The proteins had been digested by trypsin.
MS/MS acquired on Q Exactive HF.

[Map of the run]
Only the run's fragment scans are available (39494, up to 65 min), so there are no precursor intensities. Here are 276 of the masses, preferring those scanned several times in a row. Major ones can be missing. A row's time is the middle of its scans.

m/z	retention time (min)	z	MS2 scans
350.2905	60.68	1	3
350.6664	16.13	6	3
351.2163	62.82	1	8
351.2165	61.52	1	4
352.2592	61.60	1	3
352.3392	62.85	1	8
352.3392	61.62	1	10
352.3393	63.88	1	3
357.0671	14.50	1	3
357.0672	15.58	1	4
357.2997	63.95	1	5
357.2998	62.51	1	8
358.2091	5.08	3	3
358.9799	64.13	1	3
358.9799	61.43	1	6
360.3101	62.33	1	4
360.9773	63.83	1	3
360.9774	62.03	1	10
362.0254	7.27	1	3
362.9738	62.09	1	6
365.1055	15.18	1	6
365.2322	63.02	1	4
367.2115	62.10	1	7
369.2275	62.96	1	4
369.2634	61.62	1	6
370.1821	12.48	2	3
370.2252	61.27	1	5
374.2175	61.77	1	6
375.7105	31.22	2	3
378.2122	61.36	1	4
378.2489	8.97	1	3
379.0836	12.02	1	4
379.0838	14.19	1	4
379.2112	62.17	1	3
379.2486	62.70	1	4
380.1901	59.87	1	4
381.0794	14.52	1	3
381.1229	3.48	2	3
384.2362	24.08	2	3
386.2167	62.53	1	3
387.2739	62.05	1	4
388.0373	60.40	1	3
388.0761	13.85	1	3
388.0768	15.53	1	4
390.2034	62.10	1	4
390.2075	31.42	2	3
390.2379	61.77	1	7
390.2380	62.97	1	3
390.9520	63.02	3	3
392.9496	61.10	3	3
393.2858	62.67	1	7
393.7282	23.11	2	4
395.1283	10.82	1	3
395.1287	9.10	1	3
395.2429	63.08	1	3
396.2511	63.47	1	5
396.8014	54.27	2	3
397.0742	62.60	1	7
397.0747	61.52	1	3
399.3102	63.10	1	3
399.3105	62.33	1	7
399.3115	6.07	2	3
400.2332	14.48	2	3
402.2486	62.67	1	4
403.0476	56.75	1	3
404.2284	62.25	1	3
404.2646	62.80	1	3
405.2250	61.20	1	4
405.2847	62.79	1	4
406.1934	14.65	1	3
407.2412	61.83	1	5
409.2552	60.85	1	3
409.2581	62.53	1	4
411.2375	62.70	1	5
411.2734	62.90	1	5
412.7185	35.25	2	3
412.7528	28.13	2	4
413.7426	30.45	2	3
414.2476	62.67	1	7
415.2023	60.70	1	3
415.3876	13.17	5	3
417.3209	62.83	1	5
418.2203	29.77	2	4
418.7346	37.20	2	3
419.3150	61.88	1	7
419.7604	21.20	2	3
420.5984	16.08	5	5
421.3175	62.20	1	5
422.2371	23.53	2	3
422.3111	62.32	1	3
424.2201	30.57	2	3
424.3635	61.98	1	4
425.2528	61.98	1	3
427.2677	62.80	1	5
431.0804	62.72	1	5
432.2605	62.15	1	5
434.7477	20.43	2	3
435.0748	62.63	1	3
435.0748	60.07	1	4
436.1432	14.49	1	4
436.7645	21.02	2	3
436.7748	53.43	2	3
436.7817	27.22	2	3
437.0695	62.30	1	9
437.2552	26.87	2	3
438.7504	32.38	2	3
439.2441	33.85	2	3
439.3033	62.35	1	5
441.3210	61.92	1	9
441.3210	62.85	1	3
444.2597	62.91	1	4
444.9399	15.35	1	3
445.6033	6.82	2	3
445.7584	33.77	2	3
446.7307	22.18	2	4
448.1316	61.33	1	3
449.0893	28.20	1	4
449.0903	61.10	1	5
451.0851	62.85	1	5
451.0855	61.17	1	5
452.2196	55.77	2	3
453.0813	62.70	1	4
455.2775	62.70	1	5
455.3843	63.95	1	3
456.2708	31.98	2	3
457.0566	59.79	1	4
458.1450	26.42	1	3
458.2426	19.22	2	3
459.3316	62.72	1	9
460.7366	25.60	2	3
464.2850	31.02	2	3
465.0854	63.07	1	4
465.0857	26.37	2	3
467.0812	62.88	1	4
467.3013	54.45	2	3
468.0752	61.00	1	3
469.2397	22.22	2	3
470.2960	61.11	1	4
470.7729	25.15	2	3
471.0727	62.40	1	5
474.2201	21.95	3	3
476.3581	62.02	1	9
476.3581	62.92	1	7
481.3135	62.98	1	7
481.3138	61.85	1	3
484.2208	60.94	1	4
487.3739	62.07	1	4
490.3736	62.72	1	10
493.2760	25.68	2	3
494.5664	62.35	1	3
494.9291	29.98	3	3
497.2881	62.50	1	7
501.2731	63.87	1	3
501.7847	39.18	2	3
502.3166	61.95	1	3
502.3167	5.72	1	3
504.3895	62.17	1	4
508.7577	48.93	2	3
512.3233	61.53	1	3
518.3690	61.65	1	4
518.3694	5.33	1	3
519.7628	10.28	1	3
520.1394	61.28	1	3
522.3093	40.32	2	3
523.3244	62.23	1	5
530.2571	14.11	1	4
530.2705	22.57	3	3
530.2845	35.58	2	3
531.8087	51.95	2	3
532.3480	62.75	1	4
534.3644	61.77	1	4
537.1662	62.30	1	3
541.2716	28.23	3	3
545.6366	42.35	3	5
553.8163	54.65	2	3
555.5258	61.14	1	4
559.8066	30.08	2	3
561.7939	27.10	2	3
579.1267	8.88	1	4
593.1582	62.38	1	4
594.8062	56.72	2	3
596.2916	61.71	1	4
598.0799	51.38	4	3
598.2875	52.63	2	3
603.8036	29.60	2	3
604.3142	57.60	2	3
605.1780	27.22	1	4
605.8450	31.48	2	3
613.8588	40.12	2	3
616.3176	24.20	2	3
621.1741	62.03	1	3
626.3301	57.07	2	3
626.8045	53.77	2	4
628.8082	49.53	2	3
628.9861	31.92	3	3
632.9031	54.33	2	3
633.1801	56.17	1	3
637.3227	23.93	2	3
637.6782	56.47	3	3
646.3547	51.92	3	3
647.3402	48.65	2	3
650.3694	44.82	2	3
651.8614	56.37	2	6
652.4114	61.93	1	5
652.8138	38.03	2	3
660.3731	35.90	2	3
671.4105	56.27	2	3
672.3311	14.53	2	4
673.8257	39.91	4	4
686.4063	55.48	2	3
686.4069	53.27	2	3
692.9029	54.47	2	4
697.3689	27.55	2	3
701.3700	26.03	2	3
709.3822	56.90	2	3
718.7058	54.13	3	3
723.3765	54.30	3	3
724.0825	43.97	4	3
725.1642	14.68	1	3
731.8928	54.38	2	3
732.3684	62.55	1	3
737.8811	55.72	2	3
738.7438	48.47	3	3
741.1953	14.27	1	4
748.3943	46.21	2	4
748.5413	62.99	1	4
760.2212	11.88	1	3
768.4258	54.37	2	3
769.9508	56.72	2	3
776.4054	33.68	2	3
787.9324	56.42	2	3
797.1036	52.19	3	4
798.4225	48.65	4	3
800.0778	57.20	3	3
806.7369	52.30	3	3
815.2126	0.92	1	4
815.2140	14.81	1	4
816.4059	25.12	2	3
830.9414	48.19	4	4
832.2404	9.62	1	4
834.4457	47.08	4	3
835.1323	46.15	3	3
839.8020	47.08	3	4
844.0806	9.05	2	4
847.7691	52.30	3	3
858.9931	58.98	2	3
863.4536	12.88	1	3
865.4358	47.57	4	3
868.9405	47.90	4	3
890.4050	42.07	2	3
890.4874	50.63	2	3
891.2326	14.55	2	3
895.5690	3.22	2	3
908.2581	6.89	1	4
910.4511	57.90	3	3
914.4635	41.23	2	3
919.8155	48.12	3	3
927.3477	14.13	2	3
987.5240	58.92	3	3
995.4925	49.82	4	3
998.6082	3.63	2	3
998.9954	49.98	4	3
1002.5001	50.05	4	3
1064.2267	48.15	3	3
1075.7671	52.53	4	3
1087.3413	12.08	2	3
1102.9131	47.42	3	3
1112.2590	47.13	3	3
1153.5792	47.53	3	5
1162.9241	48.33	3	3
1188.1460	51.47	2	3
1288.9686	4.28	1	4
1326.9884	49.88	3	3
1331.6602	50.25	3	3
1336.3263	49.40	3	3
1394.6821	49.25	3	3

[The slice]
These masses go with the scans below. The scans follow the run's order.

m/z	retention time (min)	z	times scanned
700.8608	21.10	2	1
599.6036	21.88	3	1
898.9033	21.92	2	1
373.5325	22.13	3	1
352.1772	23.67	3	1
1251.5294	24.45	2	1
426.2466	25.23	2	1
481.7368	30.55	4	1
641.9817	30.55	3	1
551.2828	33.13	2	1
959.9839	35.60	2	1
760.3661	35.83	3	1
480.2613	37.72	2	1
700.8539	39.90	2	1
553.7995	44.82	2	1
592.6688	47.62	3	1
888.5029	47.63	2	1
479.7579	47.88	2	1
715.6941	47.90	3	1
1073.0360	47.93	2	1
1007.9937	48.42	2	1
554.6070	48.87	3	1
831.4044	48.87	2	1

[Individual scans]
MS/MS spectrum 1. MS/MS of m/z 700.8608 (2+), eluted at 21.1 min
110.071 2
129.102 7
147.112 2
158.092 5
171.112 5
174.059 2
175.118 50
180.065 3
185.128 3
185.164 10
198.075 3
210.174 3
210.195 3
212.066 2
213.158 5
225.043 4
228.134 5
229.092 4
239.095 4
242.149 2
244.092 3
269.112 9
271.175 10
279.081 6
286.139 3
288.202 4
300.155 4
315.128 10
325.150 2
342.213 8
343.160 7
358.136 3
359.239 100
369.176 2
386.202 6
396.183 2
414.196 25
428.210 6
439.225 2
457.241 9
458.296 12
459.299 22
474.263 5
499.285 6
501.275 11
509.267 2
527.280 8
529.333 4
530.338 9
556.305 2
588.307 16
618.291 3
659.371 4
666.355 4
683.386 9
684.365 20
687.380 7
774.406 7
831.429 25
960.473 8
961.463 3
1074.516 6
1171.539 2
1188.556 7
Ions assigned:
mz,ion
158.092,y1-NH3
175.118,y1
185.164,a2
213.158,b2
358.136,internal-NNE
414.196,internal-SPQT
501.275,y4
588.307,y5
687.380,y6
774.406,y7
831.429,y8
960.473,y9
1074.516,y10
1171.539,y11-NH3
1188.556,y11
Candidate: VLNNEGSVSPQTR (high)

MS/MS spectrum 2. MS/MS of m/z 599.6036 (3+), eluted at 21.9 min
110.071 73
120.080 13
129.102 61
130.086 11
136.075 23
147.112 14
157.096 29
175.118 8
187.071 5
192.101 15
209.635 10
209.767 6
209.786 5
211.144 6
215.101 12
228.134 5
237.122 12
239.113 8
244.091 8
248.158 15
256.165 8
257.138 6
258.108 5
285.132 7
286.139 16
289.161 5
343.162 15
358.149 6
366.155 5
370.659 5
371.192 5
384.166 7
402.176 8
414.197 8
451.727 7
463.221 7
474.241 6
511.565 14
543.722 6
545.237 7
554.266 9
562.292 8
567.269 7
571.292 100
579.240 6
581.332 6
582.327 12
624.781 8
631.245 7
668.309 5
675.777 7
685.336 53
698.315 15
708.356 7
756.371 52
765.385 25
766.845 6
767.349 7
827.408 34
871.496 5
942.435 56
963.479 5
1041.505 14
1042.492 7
Ions assigned:
mz,ion
110.071,imm H
120.080,imm F
129.102,y1-H2O
130.086,y1-NH3
136.075,imm Y
147.112,y1
237.122,a2
248.158,y2
384.166,b3-H2O
402.176,b3
451.727,y8++
511.565,y14+++
567.269,y11++
624.781,y12++
675.777,b12++
698.315,y13++
708.356,y6
765.385,y7
766.845,y14++
767.349,y14++ 13C
Candidate: YTHFDSGSHGFNAQTK (high)
Likely co-fragmented peptide: GVVDAANPANNR, 2+, precursor 599.30. Ions: b2 157.096, y1 175.118, b3 256.165, y2 289.161, b4 371.192, y4 474.241, y5 571.292, y6 685.336, y7 756.371, y8 827.408, y9 942.435, y10 1041.505

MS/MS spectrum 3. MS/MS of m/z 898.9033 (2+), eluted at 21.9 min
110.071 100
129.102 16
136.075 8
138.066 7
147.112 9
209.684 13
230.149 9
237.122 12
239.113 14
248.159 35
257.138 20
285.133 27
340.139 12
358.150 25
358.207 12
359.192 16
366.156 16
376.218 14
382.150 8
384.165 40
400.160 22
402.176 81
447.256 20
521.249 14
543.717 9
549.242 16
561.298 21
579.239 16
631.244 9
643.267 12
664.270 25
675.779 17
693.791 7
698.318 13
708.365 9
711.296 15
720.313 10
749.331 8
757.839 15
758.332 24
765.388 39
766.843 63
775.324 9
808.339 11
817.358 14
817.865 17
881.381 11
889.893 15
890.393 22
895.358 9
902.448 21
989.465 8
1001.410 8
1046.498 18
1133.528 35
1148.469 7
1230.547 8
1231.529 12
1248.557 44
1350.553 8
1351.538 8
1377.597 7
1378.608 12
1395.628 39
Same neutral mass as scan 2, in a different charge state and at about the same time. Shared peaks include that scan's b3, b12++, y1, y2, y6, y7, y13++ and y14++.
Ions assigned:
mz,ion
110.071,imm H
129.102,y1-H2O
136.075,imm Y
147.112,y1
230.149,y2-H2O
237.122,a2
239.113,internal-TH
248.159,y2
257.138,internal-HF-CO
285.133,internal-HF
358.207,y3-H2O
359.192,y3-NH3
376.218,y3
384.165,b3-H2O
400.160,internal-HFD
402.176,b3
447.256,y4
521.249,a4
549.242,b4
561.298,y5
664.270,b5
675.779,b12++
698.318,y13++
708.365,y6
711.296,b13++
757.839,y14-H2O++
758.332,y14-NH3++
765.388,y7
766.843,y14++
775.324,b14++
817.358,y15++
817.865,y15++ 13C
889.893,parent-H2O++
890.393,parent-NH3++
895.358,b8
902.448,y8
989.465,y9
1046.498,y10
1133.528,y11
1230.547,y12-H2O
1231.529,y12-NH3
1248.557,y12
1350.553,b12
1377.597,y13-H2O
1378.608,y13-NH3
1395.628,y13
Candidate: YTHFDSGSHGFNAQTK (high)

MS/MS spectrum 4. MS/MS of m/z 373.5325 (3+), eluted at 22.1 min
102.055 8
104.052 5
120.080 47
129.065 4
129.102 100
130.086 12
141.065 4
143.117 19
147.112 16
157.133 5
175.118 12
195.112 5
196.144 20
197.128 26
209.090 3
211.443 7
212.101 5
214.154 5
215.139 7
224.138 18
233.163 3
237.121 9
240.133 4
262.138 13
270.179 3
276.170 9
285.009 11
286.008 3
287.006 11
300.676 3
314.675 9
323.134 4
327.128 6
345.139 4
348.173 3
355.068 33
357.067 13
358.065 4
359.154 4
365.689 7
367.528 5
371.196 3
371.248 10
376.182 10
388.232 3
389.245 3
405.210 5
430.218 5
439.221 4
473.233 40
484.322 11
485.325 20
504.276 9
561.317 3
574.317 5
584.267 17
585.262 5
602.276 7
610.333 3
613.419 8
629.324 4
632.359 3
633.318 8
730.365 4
Ions assigned:
mz,ion
102.055,imm E
120.080,imm F
129.102,y1-H2O
130.086,y1-NH3
147.112,y1
214.154,a2
224.138,b2-H2O
237.121,y4++
262.138,y2
314.675,b5-H2O++
327.128,internal-PND
359.154,y3-NH3
365.689,y6++
367.528,parent-H2O+++
376.182,y3
405.210,internal-FKE
430.218,y7-H2O++
439.221,y7++
473.233,y4
584.267,y5-H2O
602.276,y5
629.324,b5-NH3
730.365,y6
Candidate: QLFKEPNDK (high)

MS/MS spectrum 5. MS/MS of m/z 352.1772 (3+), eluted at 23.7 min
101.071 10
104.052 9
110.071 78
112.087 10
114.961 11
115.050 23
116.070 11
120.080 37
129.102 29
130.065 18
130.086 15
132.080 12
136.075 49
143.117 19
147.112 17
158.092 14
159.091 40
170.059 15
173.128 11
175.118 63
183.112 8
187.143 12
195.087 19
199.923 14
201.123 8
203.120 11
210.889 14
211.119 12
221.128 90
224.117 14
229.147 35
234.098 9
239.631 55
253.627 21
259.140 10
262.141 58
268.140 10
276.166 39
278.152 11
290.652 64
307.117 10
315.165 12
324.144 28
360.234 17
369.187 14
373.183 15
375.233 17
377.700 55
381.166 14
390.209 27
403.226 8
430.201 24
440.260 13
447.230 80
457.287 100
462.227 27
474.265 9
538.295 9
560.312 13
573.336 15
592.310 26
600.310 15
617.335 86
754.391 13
Ions assigned:
mz,ion
110.071,imm H
112.087,imm R-NH3
115.050,b2
158.092,y1-NH3
159.091,imm W
175.118,y1
224.117,y4++
259.140,y2-NH3
276.166,y2
369.187,y7-NH3++
373.183,y3-NH3
377.700,y7++
381.166,internal-GWH
390.209,y3
430.201,y4-NH3
447.230,y4
462.227,y8-NH3++
560.312,y5
600.310,y6-NH3
617.335,y6
754.391,y7
Candidate: GGWHGLGNTR (high)

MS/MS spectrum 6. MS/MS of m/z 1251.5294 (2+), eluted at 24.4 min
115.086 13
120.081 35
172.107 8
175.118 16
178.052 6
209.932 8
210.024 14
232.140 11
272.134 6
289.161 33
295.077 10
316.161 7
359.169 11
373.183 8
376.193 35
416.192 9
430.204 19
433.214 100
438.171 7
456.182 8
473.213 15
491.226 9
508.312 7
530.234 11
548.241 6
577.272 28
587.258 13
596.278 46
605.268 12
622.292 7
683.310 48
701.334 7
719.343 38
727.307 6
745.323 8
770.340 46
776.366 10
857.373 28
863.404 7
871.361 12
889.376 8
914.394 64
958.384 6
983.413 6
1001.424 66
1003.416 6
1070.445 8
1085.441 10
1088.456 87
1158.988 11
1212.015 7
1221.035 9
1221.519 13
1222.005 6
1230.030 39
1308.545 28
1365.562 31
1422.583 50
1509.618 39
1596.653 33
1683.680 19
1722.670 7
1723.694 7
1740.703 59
Ions assigned: no assignments
Candidate: not identified

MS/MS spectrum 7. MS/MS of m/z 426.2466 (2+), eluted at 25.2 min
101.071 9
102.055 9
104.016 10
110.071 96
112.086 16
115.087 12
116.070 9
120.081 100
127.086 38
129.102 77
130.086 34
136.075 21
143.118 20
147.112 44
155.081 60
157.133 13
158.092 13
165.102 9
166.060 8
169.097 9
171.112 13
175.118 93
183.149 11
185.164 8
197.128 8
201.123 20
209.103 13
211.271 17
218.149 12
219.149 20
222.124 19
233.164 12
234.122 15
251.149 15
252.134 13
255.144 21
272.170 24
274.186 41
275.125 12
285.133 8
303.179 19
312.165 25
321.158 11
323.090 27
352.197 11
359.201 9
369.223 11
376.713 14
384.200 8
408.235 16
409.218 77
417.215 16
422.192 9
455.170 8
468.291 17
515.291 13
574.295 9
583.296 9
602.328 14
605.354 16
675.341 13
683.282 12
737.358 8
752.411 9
Ions assigned:
mz,ion
110.071,imm H
120.081,imm F
129.102,y1-H2O
130.086,y1-NH3
147.112,y1
201.123,y2-NH3
218.149,y2
219.149,a2
303.179,y5++
376.713,y6++
384.200,b3
422.192,internal-FHH
468.291,y4
605.354,y5
752.411,y6
Candidate: VFHHLAK (high)

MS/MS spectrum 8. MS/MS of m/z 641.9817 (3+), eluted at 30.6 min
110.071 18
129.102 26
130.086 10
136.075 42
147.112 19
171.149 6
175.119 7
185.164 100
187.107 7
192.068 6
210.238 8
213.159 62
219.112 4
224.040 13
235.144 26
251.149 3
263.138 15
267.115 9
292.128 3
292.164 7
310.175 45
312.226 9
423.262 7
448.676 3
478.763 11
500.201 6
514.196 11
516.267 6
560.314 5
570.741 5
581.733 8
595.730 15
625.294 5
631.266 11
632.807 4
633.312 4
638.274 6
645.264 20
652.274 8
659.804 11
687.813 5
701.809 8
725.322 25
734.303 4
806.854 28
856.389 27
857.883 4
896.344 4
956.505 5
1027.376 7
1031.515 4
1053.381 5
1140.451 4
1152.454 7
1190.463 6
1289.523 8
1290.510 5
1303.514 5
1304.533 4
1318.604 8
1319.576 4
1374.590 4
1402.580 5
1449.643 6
Ions assigned:
mz,ion
110.071,imm H
129.102,y1-H2O
130.086,y1-NH3
136.075,imm Y
147.112,y1
185.164,a2
213.159,b2
235.144,internal-VY-CO
251.149,internal-HI
263.138,internal-VY
292.164,y2-H2O
310.175,y2
312.226,b3
423.262,y3
516.267,y8++
560.314,y4
659.804,y11++
725.322,y12++
806.854,y13++
856.389,y14++
1031.515,y8
1318.604,y11
1449.643,y12
Candidate: LVVYMGDDERGEHIYK (high)

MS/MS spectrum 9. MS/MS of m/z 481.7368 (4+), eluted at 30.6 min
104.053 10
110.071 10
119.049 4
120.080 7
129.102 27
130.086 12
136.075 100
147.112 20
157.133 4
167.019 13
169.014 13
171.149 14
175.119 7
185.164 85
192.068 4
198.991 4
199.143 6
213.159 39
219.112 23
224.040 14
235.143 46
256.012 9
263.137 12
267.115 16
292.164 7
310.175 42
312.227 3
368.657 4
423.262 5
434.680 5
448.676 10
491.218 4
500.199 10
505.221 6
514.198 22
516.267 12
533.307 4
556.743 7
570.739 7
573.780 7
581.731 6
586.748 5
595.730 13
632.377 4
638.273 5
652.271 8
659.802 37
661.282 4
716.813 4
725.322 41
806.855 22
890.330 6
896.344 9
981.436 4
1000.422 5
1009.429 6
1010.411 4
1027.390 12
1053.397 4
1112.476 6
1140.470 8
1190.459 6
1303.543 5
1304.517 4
The same neutral mass as scan 8, at another charge and at about the same time. Recurring here: scan 8's b3, y1, y2, y3, y8++, y11++, y12++ and y13++.
Ions assigned:
mz,ion
104.053,imm M
110.071,imm H
129.102,y1-H2O
130.086,y1-NH3
136.075,imm Y
147.112,y1
171.149,internal-VV-CO
185.164,a2
199.143,internal-VV
213.159,b2
235.143,internal-VY-CO
263.137,internal-VY
292.164,y2-H2O
310.175,y2
312.227,b3
423.262,y3
516.267,y8++
573.780,y9++
659.802,y11++
716.813,y12-NH3++
725.322,y12++
806.855,y13++
Candidate: LVVYMGDDERGEHIYK (high)

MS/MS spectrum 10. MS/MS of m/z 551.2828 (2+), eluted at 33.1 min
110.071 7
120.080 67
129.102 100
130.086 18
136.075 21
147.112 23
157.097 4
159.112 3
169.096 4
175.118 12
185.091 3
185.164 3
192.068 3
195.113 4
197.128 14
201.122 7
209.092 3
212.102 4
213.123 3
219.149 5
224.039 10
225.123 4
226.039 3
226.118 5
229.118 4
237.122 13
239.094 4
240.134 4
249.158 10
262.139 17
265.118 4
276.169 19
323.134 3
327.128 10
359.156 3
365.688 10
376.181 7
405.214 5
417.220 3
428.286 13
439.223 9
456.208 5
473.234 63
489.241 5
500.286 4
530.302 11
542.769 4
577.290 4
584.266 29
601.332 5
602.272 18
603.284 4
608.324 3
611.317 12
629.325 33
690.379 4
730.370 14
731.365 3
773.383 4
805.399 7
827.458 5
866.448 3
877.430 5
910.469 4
Compared with scan 4, the neutral mass is about 17.02 Da lighter. Recurring here: that scan's y2, y3, y4, y4++, y5, y6, y6++ and y7++.
Ions assigned:
mz,ion
120.080,imm F
129.102,y1-H2O
130.086,y1-NH3
147.112,y1
197.128,a2
212.102,internal-PN
225.123,b2
237.122,y4++
262.139,y2
276.169,internal-FK
327.128,internal-PND
359.156,y3-NH3
365.688,y6++
376.181,y3
405.214,internal-FKE
439.223,y7++
456.208,y4-NH3
473.234,y4
500.286,b4
542.769,parent-NH3++
584.266,y5-H2O
601.332,a5
602.272,y5
611.317,b5-H2O
629.325,b5
730.370,y6
877.430,y7
Candidate: [Gln->pyro-Glu]-QLFKEPNDK (high)

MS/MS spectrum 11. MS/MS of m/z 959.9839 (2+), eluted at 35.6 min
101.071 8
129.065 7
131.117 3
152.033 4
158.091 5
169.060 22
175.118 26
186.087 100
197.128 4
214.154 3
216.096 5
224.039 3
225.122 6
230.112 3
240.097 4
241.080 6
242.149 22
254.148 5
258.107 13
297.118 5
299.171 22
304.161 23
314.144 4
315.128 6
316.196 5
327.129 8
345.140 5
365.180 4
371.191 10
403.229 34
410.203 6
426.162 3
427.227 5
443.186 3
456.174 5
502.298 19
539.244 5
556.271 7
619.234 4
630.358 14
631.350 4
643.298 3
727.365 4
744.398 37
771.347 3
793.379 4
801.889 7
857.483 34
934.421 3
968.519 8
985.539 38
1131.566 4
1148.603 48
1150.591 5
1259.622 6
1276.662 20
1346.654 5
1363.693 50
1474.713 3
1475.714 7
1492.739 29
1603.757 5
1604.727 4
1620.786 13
Ions assigned:
mz,ion
101.071,imm Q
158.091,a2
169.060,b2-NH3
175.118,y1
186.087,b2
214.154,internal-QI-CO
216.096,internal-SQ
230.112,internal-QE-CO
240.097,internal-QE-H2O
242.149,internal-QI
258.107,internal-QE
299.171,b3
304.161,y2
327.129,internal-QES-H2O
345.140,internal-QES
371.191,internal-IQE
403.229,y3
410.203,b4-NH3
427.227,b4
502.298,y4
539.244,b5-NH3
556.271,b5
630.358,y5
643.298,b6
727.365,y6-NH3
744.398,y6
801.889,y13-H2O++
857.483,y7
934.421,b8
968.519,y8-NH3
985.539,y8
1131.566,y9-NH3
1148.603,y9
1276.662,y10
1346.654,y11-NH3
1363.693,y11
1474.713,y12-H2O
1475.714,y12-NH3
1492.739,y12
1603.757,y13-NH3
1620.786,y13
Candidate: GQIQESQYQLNQVVER (high)

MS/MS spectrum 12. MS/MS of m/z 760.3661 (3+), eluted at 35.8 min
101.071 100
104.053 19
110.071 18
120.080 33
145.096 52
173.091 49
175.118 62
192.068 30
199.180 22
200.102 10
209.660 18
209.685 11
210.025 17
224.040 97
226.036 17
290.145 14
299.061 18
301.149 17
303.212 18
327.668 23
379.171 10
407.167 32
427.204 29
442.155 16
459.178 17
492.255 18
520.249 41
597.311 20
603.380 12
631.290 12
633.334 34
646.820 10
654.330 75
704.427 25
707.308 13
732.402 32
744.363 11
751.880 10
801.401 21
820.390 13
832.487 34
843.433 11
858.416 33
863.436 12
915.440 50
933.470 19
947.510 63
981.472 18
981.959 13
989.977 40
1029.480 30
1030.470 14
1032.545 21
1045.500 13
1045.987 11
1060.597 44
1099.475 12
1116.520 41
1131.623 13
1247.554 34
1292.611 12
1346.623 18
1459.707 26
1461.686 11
Ions assigned:
mz,ion
101.071,imm Q
104.053,imm M
110.071,imm H
120.080,imm F
145.096,a2
173.091,b2
175.118,y1
200.102,internal-AQ
290.145,y2
301.149,b3
327.668,y6++
407.167,internal-PGDH
427.204,y3
520.249,internal-PGDHI
597.311,y5
633.334,internal-PGDHIL
654.330,y6
707.308,b7
801.401,y7
820.390,b8
858.416,y8
915.440,y9
933.470,b9
981.472,y19-NH3++
989.977,y19++
1029.480,y10
1032.545,b10
1045.500,y20-NH3++
1116.520,y11
1247.554,y12
1346.623,y13
1459.707,y14
1461.686,b15-NH3
Candidate: TAQPGDHILVMSNGGFGGIHDR (fairly high)
Likely co-fragmented peptide: TGDNALDQTTTIIR, 2+, precursor 759.89. Ions: y5 603.380, y6 704.427, y7 832.487, y8 947.510, y9 1060.597

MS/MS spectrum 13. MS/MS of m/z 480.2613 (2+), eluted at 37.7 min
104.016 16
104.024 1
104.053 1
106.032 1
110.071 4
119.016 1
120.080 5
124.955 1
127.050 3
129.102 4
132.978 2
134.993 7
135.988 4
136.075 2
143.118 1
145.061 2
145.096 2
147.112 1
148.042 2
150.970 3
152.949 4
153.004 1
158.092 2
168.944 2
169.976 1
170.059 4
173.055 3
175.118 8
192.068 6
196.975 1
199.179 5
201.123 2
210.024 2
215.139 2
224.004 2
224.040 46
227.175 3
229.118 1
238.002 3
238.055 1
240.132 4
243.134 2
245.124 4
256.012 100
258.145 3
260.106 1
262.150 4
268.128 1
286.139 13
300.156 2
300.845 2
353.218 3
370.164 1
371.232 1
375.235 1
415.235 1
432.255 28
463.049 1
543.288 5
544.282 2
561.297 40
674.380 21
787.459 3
Ions assigned:
mz,ion
145.061,a2
158.092,y1-NH3
173.055,b2
175.118,y1
245.124,y2-NH3
258.145,a3
262.150,y2
268.128,b3-H2O
286.139,b3
300.156,internal-LEG
375.235,y3
432.255,y4
543.288,y5-H2O
561.297,y5
674.380,y6
787.459,y7
Candidate: GDLLEGISR (high)

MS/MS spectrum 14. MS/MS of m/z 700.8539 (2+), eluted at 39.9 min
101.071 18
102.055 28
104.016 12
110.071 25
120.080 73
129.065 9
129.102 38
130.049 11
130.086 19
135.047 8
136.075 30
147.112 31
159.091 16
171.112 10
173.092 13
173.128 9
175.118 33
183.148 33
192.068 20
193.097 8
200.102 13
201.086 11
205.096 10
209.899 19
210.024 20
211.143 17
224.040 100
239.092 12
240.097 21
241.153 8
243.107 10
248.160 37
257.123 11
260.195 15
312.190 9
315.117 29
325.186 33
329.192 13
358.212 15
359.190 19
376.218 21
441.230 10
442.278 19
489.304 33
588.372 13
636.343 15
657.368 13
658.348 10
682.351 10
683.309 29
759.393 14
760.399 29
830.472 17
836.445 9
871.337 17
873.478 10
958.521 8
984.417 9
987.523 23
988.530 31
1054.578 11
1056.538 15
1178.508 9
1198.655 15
Ions assigned: no assignments
Candidate: no reliable match

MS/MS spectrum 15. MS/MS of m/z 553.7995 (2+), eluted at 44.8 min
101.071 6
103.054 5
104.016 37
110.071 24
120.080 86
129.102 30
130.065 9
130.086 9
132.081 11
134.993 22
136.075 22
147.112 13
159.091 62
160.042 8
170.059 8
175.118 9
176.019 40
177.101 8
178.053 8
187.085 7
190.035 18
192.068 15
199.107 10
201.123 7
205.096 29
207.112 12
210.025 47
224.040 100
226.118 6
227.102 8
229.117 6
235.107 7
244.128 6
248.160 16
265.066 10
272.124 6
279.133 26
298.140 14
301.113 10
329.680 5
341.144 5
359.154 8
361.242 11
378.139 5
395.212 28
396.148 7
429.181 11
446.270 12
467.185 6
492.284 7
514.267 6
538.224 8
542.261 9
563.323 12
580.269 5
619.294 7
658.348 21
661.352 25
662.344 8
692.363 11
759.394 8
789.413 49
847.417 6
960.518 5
Ions assigned:
mz,ion
120.080,imm F
129.102,y1-H2O
130.086,y1-NH3
147.112,y1
177.101,a2
187.085,b2-H2O
205.096,b2
248.160,y2
298.140,internal-PEA
361.242,y3
395.212,y7++
429.181,internal-PEAM
492.284,y4
542.261,internal-PEAML
563.323,y5
692.363,y6
789.413,y7
Candidate: FGLPEAMLTK (high)

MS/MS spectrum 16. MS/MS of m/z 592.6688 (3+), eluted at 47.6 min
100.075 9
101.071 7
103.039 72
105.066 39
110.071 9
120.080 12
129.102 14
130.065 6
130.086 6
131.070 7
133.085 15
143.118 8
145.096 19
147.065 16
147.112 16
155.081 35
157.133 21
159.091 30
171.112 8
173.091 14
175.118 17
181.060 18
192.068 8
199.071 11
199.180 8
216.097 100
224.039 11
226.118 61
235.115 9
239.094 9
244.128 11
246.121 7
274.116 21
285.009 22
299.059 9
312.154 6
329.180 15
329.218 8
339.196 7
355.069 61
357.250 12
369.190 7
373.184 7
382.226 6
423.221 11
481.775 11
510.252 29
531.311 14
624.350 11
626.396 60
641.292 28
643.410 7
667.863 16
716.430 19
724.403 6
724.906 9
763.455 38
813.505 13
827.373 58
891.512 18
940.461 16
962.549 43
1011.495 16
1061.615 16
Ions assigned:
mz,ion
101.071,imm Q
110.071,imm H
159.091,imm W
175.118,y1
199.071,b2-NH3
216.097,b2
312.154,b3-NH3
329.180,b3
373.184,internal-SWV
382.226,y6++
481.775,y8++
531.311,y9++
624.350,y10++
626.396,y5
667.863,y11++
724.403,y12++
724.906,y12++ 13C
763.455,y6
891.512,y7
962.549,y8
1061.615,y9
Candidate: SQILSWVAQHPLLQR (high)
Likely co-fragmented peptide: ATAIWMSFEK, 2+, precursor 592.29. Ions: y1 147.112, b2 173.091, b3 244.128, y3 423.221, y4 510.252, y5 641.292, y6 827.373, y7 940.461, y8 1011.495

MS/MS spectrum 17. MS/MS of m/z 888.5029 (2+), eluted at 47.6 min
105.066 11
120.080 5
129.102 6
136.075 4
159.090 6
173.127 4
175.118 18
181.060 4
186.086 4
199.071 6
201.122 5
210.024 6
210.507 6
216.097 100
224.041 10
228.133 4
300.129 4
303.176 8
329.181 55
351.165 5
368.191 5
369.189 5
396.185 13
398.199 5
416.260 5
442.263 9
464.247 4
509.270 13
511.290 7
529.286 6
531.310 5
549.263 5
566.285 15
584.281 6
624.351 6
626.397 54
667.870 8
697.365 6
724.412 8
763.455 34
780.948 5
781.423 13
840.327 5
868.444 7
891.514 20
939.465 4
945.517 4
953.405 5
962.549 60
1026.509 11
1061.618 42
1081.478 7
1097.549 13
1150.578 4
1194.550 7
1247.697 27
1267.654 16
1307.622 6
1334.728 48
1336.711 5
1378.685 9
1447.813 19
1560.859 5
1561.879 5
The same neutral mass as scan 16, in a different charge state and at about the same time. The peaks in common include scan 16's y6, y7, y8, y9, y9++, y10++, y11++ and y12++.
Ions assigned:
mz,ion
159.090,imm W
173.127,internal-LS-CO
175.118,y1
199.071,b2-NH3
201.122,internal-LS
216.097,b2
303.176,y2
329.181,b3
416.260,y3
442.263,b4
511.290,b5-H2O
531.310,y9++
624.351,y10++
626.397,y5
667.870,y11++
697.365,b6-H2O
724.412,y12++
763.455,y6
780.948,y13++
891.514,y7
945.517,y8-NH3
962.549,y8
1061.618,y9
1247.697,y10
1334.728,y11
1447.813,y12
Candidate: SQILSWVAQHPLLQR (high)

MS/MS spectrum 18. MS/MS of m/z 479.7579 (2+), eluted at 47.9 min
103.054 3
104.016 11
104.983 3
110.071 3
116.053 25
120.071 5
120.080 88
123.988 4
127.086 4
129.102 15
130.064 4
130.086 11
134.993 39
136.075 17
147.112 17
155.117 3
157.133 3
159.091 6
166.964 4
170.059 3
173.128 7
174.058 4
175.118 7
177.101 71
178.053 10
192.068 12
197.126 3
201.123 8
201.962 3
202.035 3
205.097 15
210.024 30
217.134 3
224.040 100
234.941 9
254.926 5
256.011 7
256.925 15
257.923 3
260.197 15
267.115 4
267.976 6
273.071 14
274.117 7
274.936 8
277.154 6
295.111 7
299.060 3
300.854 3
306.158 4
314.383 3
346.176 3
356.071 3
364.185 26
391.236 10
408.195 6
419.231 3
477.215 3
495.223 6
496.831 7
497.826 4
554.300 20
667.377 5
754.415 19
Ions assigned:
mz,ion
120.080,imm F
129.102,y1-H2O
130.086,y1-NH3
136.075,imm Y
147.112,y1
177.101,a2
205.097,b2
260.197,y2
274.117,b3-H2O
346.176,internal-SLY-H2O
364.185,internal-SLY
391.236,y3
408.195,internal-LYM
495.223,internal-SLYM
554.300,y4
667.377,y5
754.415,y6
Candidate: GFSLYMLK (high)

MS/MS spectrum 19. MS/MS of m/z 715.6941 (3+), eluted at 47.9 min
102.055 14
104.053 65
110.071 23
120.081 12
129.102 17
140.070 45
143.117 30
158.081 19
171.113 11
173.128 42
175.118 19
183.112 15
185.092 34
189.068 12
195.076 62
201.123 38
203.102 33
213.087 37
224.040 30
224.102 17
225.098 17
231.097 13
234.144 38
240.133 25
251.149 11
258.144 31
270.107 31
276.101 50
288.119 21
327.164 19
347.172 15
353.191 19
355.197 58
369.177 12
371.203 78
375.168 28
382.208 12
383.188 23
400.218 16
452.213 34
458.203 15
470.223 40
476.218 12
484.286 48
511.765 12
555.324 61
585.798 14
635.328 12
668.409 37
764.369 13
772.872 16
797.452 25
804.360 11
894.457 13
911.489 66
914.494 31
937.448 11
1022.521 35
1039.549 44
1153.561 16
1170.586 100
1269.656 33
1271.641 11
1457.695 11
Ions assigned:
mz,ion
102.055,a1
104.053,imm M
110.071,imm H
129.102,y1-H2O
143.117,internal-GL-CO
171.113,internal-GL
173.128,internal-LS-CO
183.112,internal-LS-H2O
189.068,internal-GM
201.123,internal-LS
203.102,a2
213.087,b2-H2O
225.098,internal-HS
231.097,b2
234.144,y2
240.133,internal-GLS-H2O
251.149,internal-LH
258.144,internal-GLS
270.107,b3-H2O
276.101,internal-SGM
288.119,b3
353.191,y3-H2O
371.203,y3
375.168,internal-SGMV
383.188,b4-H2O
470.223,b5-H2O
484.286,y4
511.765,y9-NH3++
555.324,y5
585.798,y10++
635.328,y11++
668.409,y6
764.369,y14-NH3++
772.872,y14++
797.452,y7
894.457,y8-NH3
911.489,y8
1022.521,y9-NH3
1039.549,y9
1153.561,y10-NH3
1170.586,y10
1269.656,y11
Candidate: ETGLSLSGMVMQNELALHSK (high)

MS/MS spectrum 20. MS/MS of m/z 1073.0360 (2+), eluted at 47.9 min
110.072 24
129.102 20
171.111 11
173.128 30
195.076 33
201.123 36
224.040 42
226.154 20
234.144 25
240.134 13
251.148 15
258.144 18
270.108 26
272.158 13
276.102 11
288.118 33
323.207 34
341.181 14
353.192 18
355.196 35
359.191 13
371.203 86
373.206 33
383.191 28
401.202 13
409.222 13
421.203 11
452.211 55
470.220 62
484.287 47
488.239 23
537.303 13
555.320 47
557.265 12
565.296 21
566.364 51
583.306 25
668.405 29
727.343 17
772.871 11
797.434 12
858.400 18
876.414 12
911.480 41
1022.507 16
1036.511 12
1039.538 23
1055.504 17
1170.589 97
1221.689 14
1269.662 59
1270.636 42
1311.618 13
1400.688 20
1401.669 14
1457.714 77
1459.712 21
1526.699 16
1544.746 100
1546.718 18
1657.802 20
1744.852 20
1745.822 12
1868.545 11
Same neutral mass as scan 19, at another charge and at about the same time. Recurring here: that scan's y4, y5, y6, y8, y9, y10, y11 and y14++.
Ions assigned:
mz,ion
110.072,imm H
129.102,y1-H2O
171.111,internal-GL
173.128,internal-LS-CO
201.123,internal-LS
234.144,y2
240.134,internal-GLS-H2O
251.148,internal-LH
258.144,internal-GLS
270.108,b3-H2O
272.158,internal-TGL
276.102,internal-SGM
288.118,b3
353.192,y3-H2O
359.191,internal-TGLS
371.203,y3
373.206,a4
383.191,b4-H2O
401.202,b4
470.220,b5-H2O
484.287,y4
488.239,b5
555.320,y5
583.306,b6-H2O
668.405,y6
772.871,y14++
858.400,b9-H2O
876.414,b9
911.480,y8
1022.507,y9-NH3
1039.538,y9
1170.589,y10
1269.662,y11
1400.688,y12
1457.714,y13
1544.746,y14
1744.852,y16
Candidate: ETGLSLSGMVMQNELALHSK (high)

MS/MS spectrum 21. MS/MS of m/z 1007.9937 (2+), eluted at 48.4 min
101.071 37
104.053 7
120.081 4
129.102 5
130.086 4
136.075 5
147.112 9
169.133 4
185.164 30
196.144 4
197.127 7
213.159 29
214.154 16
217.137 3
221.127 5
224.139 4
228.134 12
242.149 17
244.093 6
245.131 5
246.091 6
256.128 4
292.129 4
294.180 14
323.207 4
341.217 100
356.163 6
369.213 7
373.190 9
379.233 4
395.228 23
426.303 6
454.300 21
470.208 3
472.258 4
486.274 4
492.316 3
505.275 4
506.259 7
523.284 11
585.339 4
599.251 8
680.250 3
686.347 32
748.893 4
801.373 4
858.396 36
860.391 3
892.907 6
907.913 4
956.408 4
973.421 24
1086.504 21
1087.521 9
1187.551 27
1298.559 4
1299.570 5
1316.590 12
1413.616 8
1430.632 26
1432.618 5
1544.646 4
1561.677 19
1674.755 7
Ions assigned:
mz,ion
101.071,imm Q
104.053,imm M
120.081,imm F
129.102,y1-H2O
130.086,y1-NH3
136.075,imm Y
147.112,y1
185.164,a2
213.159,b2
214.154,internal-QL-CO
217.137,internal-LM-CO
228.134,internal-VQ
242.149,internal-QL
244.093,internal-NE
245.131,internal-LM
246.091,internal-MN
292.129,internal-YQ
294.180,y2
323.207,b3-H2O
341.217,b3
373.190,internal-QLM
395.228,y3
426.303,a4
454.300,b4
472.258,internal-VQLM
505.275,y4-H2O
506.259,y4-NH3
523.284,y4
585.339,b5
686.347,y5
801.373,y6
858.396,y7
892.907,y15-H2O++
973.421,y8
1086.504,y9
1187.551,y10
1299.570,y11-NH3
1316.590,y11
1413.616,y12-NH3
1430.632,y12
1544.646,y13-NH3
1561.677,y13
1674.755,y14
Candidate: LVQLMNETLDGDYQTFK (high)

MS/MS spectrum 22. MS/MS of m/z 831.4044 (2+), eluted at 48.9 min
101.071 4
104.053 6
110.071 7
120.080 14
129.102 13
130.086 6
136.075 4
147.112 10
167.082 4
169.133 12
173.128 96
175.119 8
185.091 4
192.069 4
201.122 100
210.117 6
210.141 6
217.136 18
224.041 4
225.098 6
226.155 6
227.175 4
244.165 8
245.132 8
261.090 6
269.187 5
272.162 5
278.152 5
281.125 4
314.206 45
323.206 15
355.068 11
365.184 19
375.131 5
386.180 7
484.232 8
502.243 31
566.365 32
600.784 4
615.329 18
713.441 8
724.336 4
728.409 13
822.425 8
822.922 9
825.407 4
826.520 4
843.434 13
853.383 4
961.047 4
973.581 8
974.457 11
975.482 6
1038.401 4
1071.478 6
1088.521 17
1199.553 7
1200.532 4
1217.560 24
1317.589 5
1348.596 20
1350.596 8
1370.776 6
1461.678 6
Ions assigned:
mz,ion
104.053,imm M
110.071,imm H
129.102,y1-H2O
130.086,y1-NH3
147.112,y1
173.128,a2
201.122,b2
217.136,internal-LM-CO
225.098,internal-HS
227.175,internal-LL
245.132,internal-LM
261.090,internal-ME
278.152,y2
314.206,b3
365.184,y3
375.131,internal-MEN
484.232,y4-H2O
502.243,y4
615.329,y5
728.409,y6
843.434,y7
1088.521,y9
1199.553,y10-H2O
1200.532,y10-NH3
1217.560,y10
1348.596,y11
1461.678,y12
Candidate: SLLMENMDILHSMK (high)

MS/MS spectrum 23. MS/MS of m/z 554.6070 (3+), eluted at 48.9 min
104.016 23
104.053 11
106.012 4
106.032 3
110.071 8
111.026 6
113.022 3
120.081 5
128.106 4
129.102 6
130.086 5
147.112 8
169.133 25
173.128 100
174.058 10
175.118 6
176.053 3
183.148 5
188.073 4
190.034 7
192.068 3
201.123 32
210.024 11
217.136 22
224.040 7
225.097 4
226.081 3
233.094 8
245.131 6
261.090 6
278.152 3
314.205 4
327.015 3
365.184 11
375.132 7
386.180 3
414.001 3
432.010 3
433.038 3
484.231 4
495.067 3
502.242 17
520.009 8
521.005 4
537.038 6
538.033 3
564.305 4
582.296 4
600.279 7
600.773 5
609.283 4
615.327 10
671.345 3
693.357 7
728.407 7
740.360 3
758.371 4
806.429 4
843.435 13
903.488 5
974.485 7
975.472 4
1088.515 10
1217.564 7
Same neutral mass as scan 22, in a different charge state and at about the same time. Shared peaks include scan 22's y2, y3, y4, y5, y6, y7, y9 and y10.
Ions assigned:
mz,ion
104.053,imm M
110.071,imm H
129.102,y1-H2O
130.086,y1-NH3
147.112,y1
173.128,a2
201.123,b2
217.136,internal-LM-CO
225.097,internal-HS
233.094,internal-ME-CO
245.131,internal-LM
261.090,internal-ME
278.152,y2
314.205,b3
365.184,y3
375.132,internal-MEN
484.231,y4-H2O
502.242,y4
600.279,y10-H2O++
600.773,y10-NH3++
609.283,y10++
615.327,y5
728.407,y6
843.435,y7
974.485,y8
1088.515,y9
1217.564,y10
Candidate: SLLMENMDILHSMK (high)
Likely co-fragmented peptide: RNDLTASPLELFER, 3+, precursor 554.29. Ions: y1 175.118, b3 386.180, b6 671.345, y5 693.357, b7 758.371, y7 903.488

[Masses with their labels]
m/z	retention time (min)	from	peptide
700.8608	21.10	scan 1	VLNNEGSVSPQTR
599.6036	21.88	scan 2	YTHFDSGSHGFNAQTK
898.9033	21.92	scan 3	YTHFDSGSHGFNAQTK
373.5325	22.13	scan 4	QLFKEPNDK
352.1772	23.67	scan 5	GGWHGLGNTR
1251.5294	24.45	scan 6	unknown
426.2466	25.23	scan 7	VFHHLAK
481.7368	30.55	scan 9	LVVYMGDDERGEHIYK
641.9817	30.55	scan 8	LVVYMGDDERGEHIYK
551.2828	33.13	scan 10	[Gln->pyro-Glu]-QLFKEPNDK
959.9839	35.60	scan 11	GQIQESQYQLNQVVER
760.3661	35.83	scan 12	TAQPGDHILVMSNGGFGGIHDR
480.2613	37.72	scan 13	GDLLEGISR
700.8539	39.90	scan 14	unknown
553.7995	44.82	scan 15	FGLPEAMLTK
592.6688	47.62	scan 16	SQILSWVAQHPLLQR
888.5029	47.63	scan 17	SQILSWVAQHPLLQR
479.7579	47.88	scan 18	GFSLYMLK
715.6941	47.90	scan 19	ETGLSLSGMVMQNELALHSK
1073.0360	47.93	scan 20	ETGLSLSGMVMQNELALHSK
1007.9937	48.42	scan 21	LVQLMNETLDGDYQTFK
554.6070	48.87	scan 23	SLLMENMDILHSMK
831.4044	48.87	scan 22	SLLMENMDILHSMK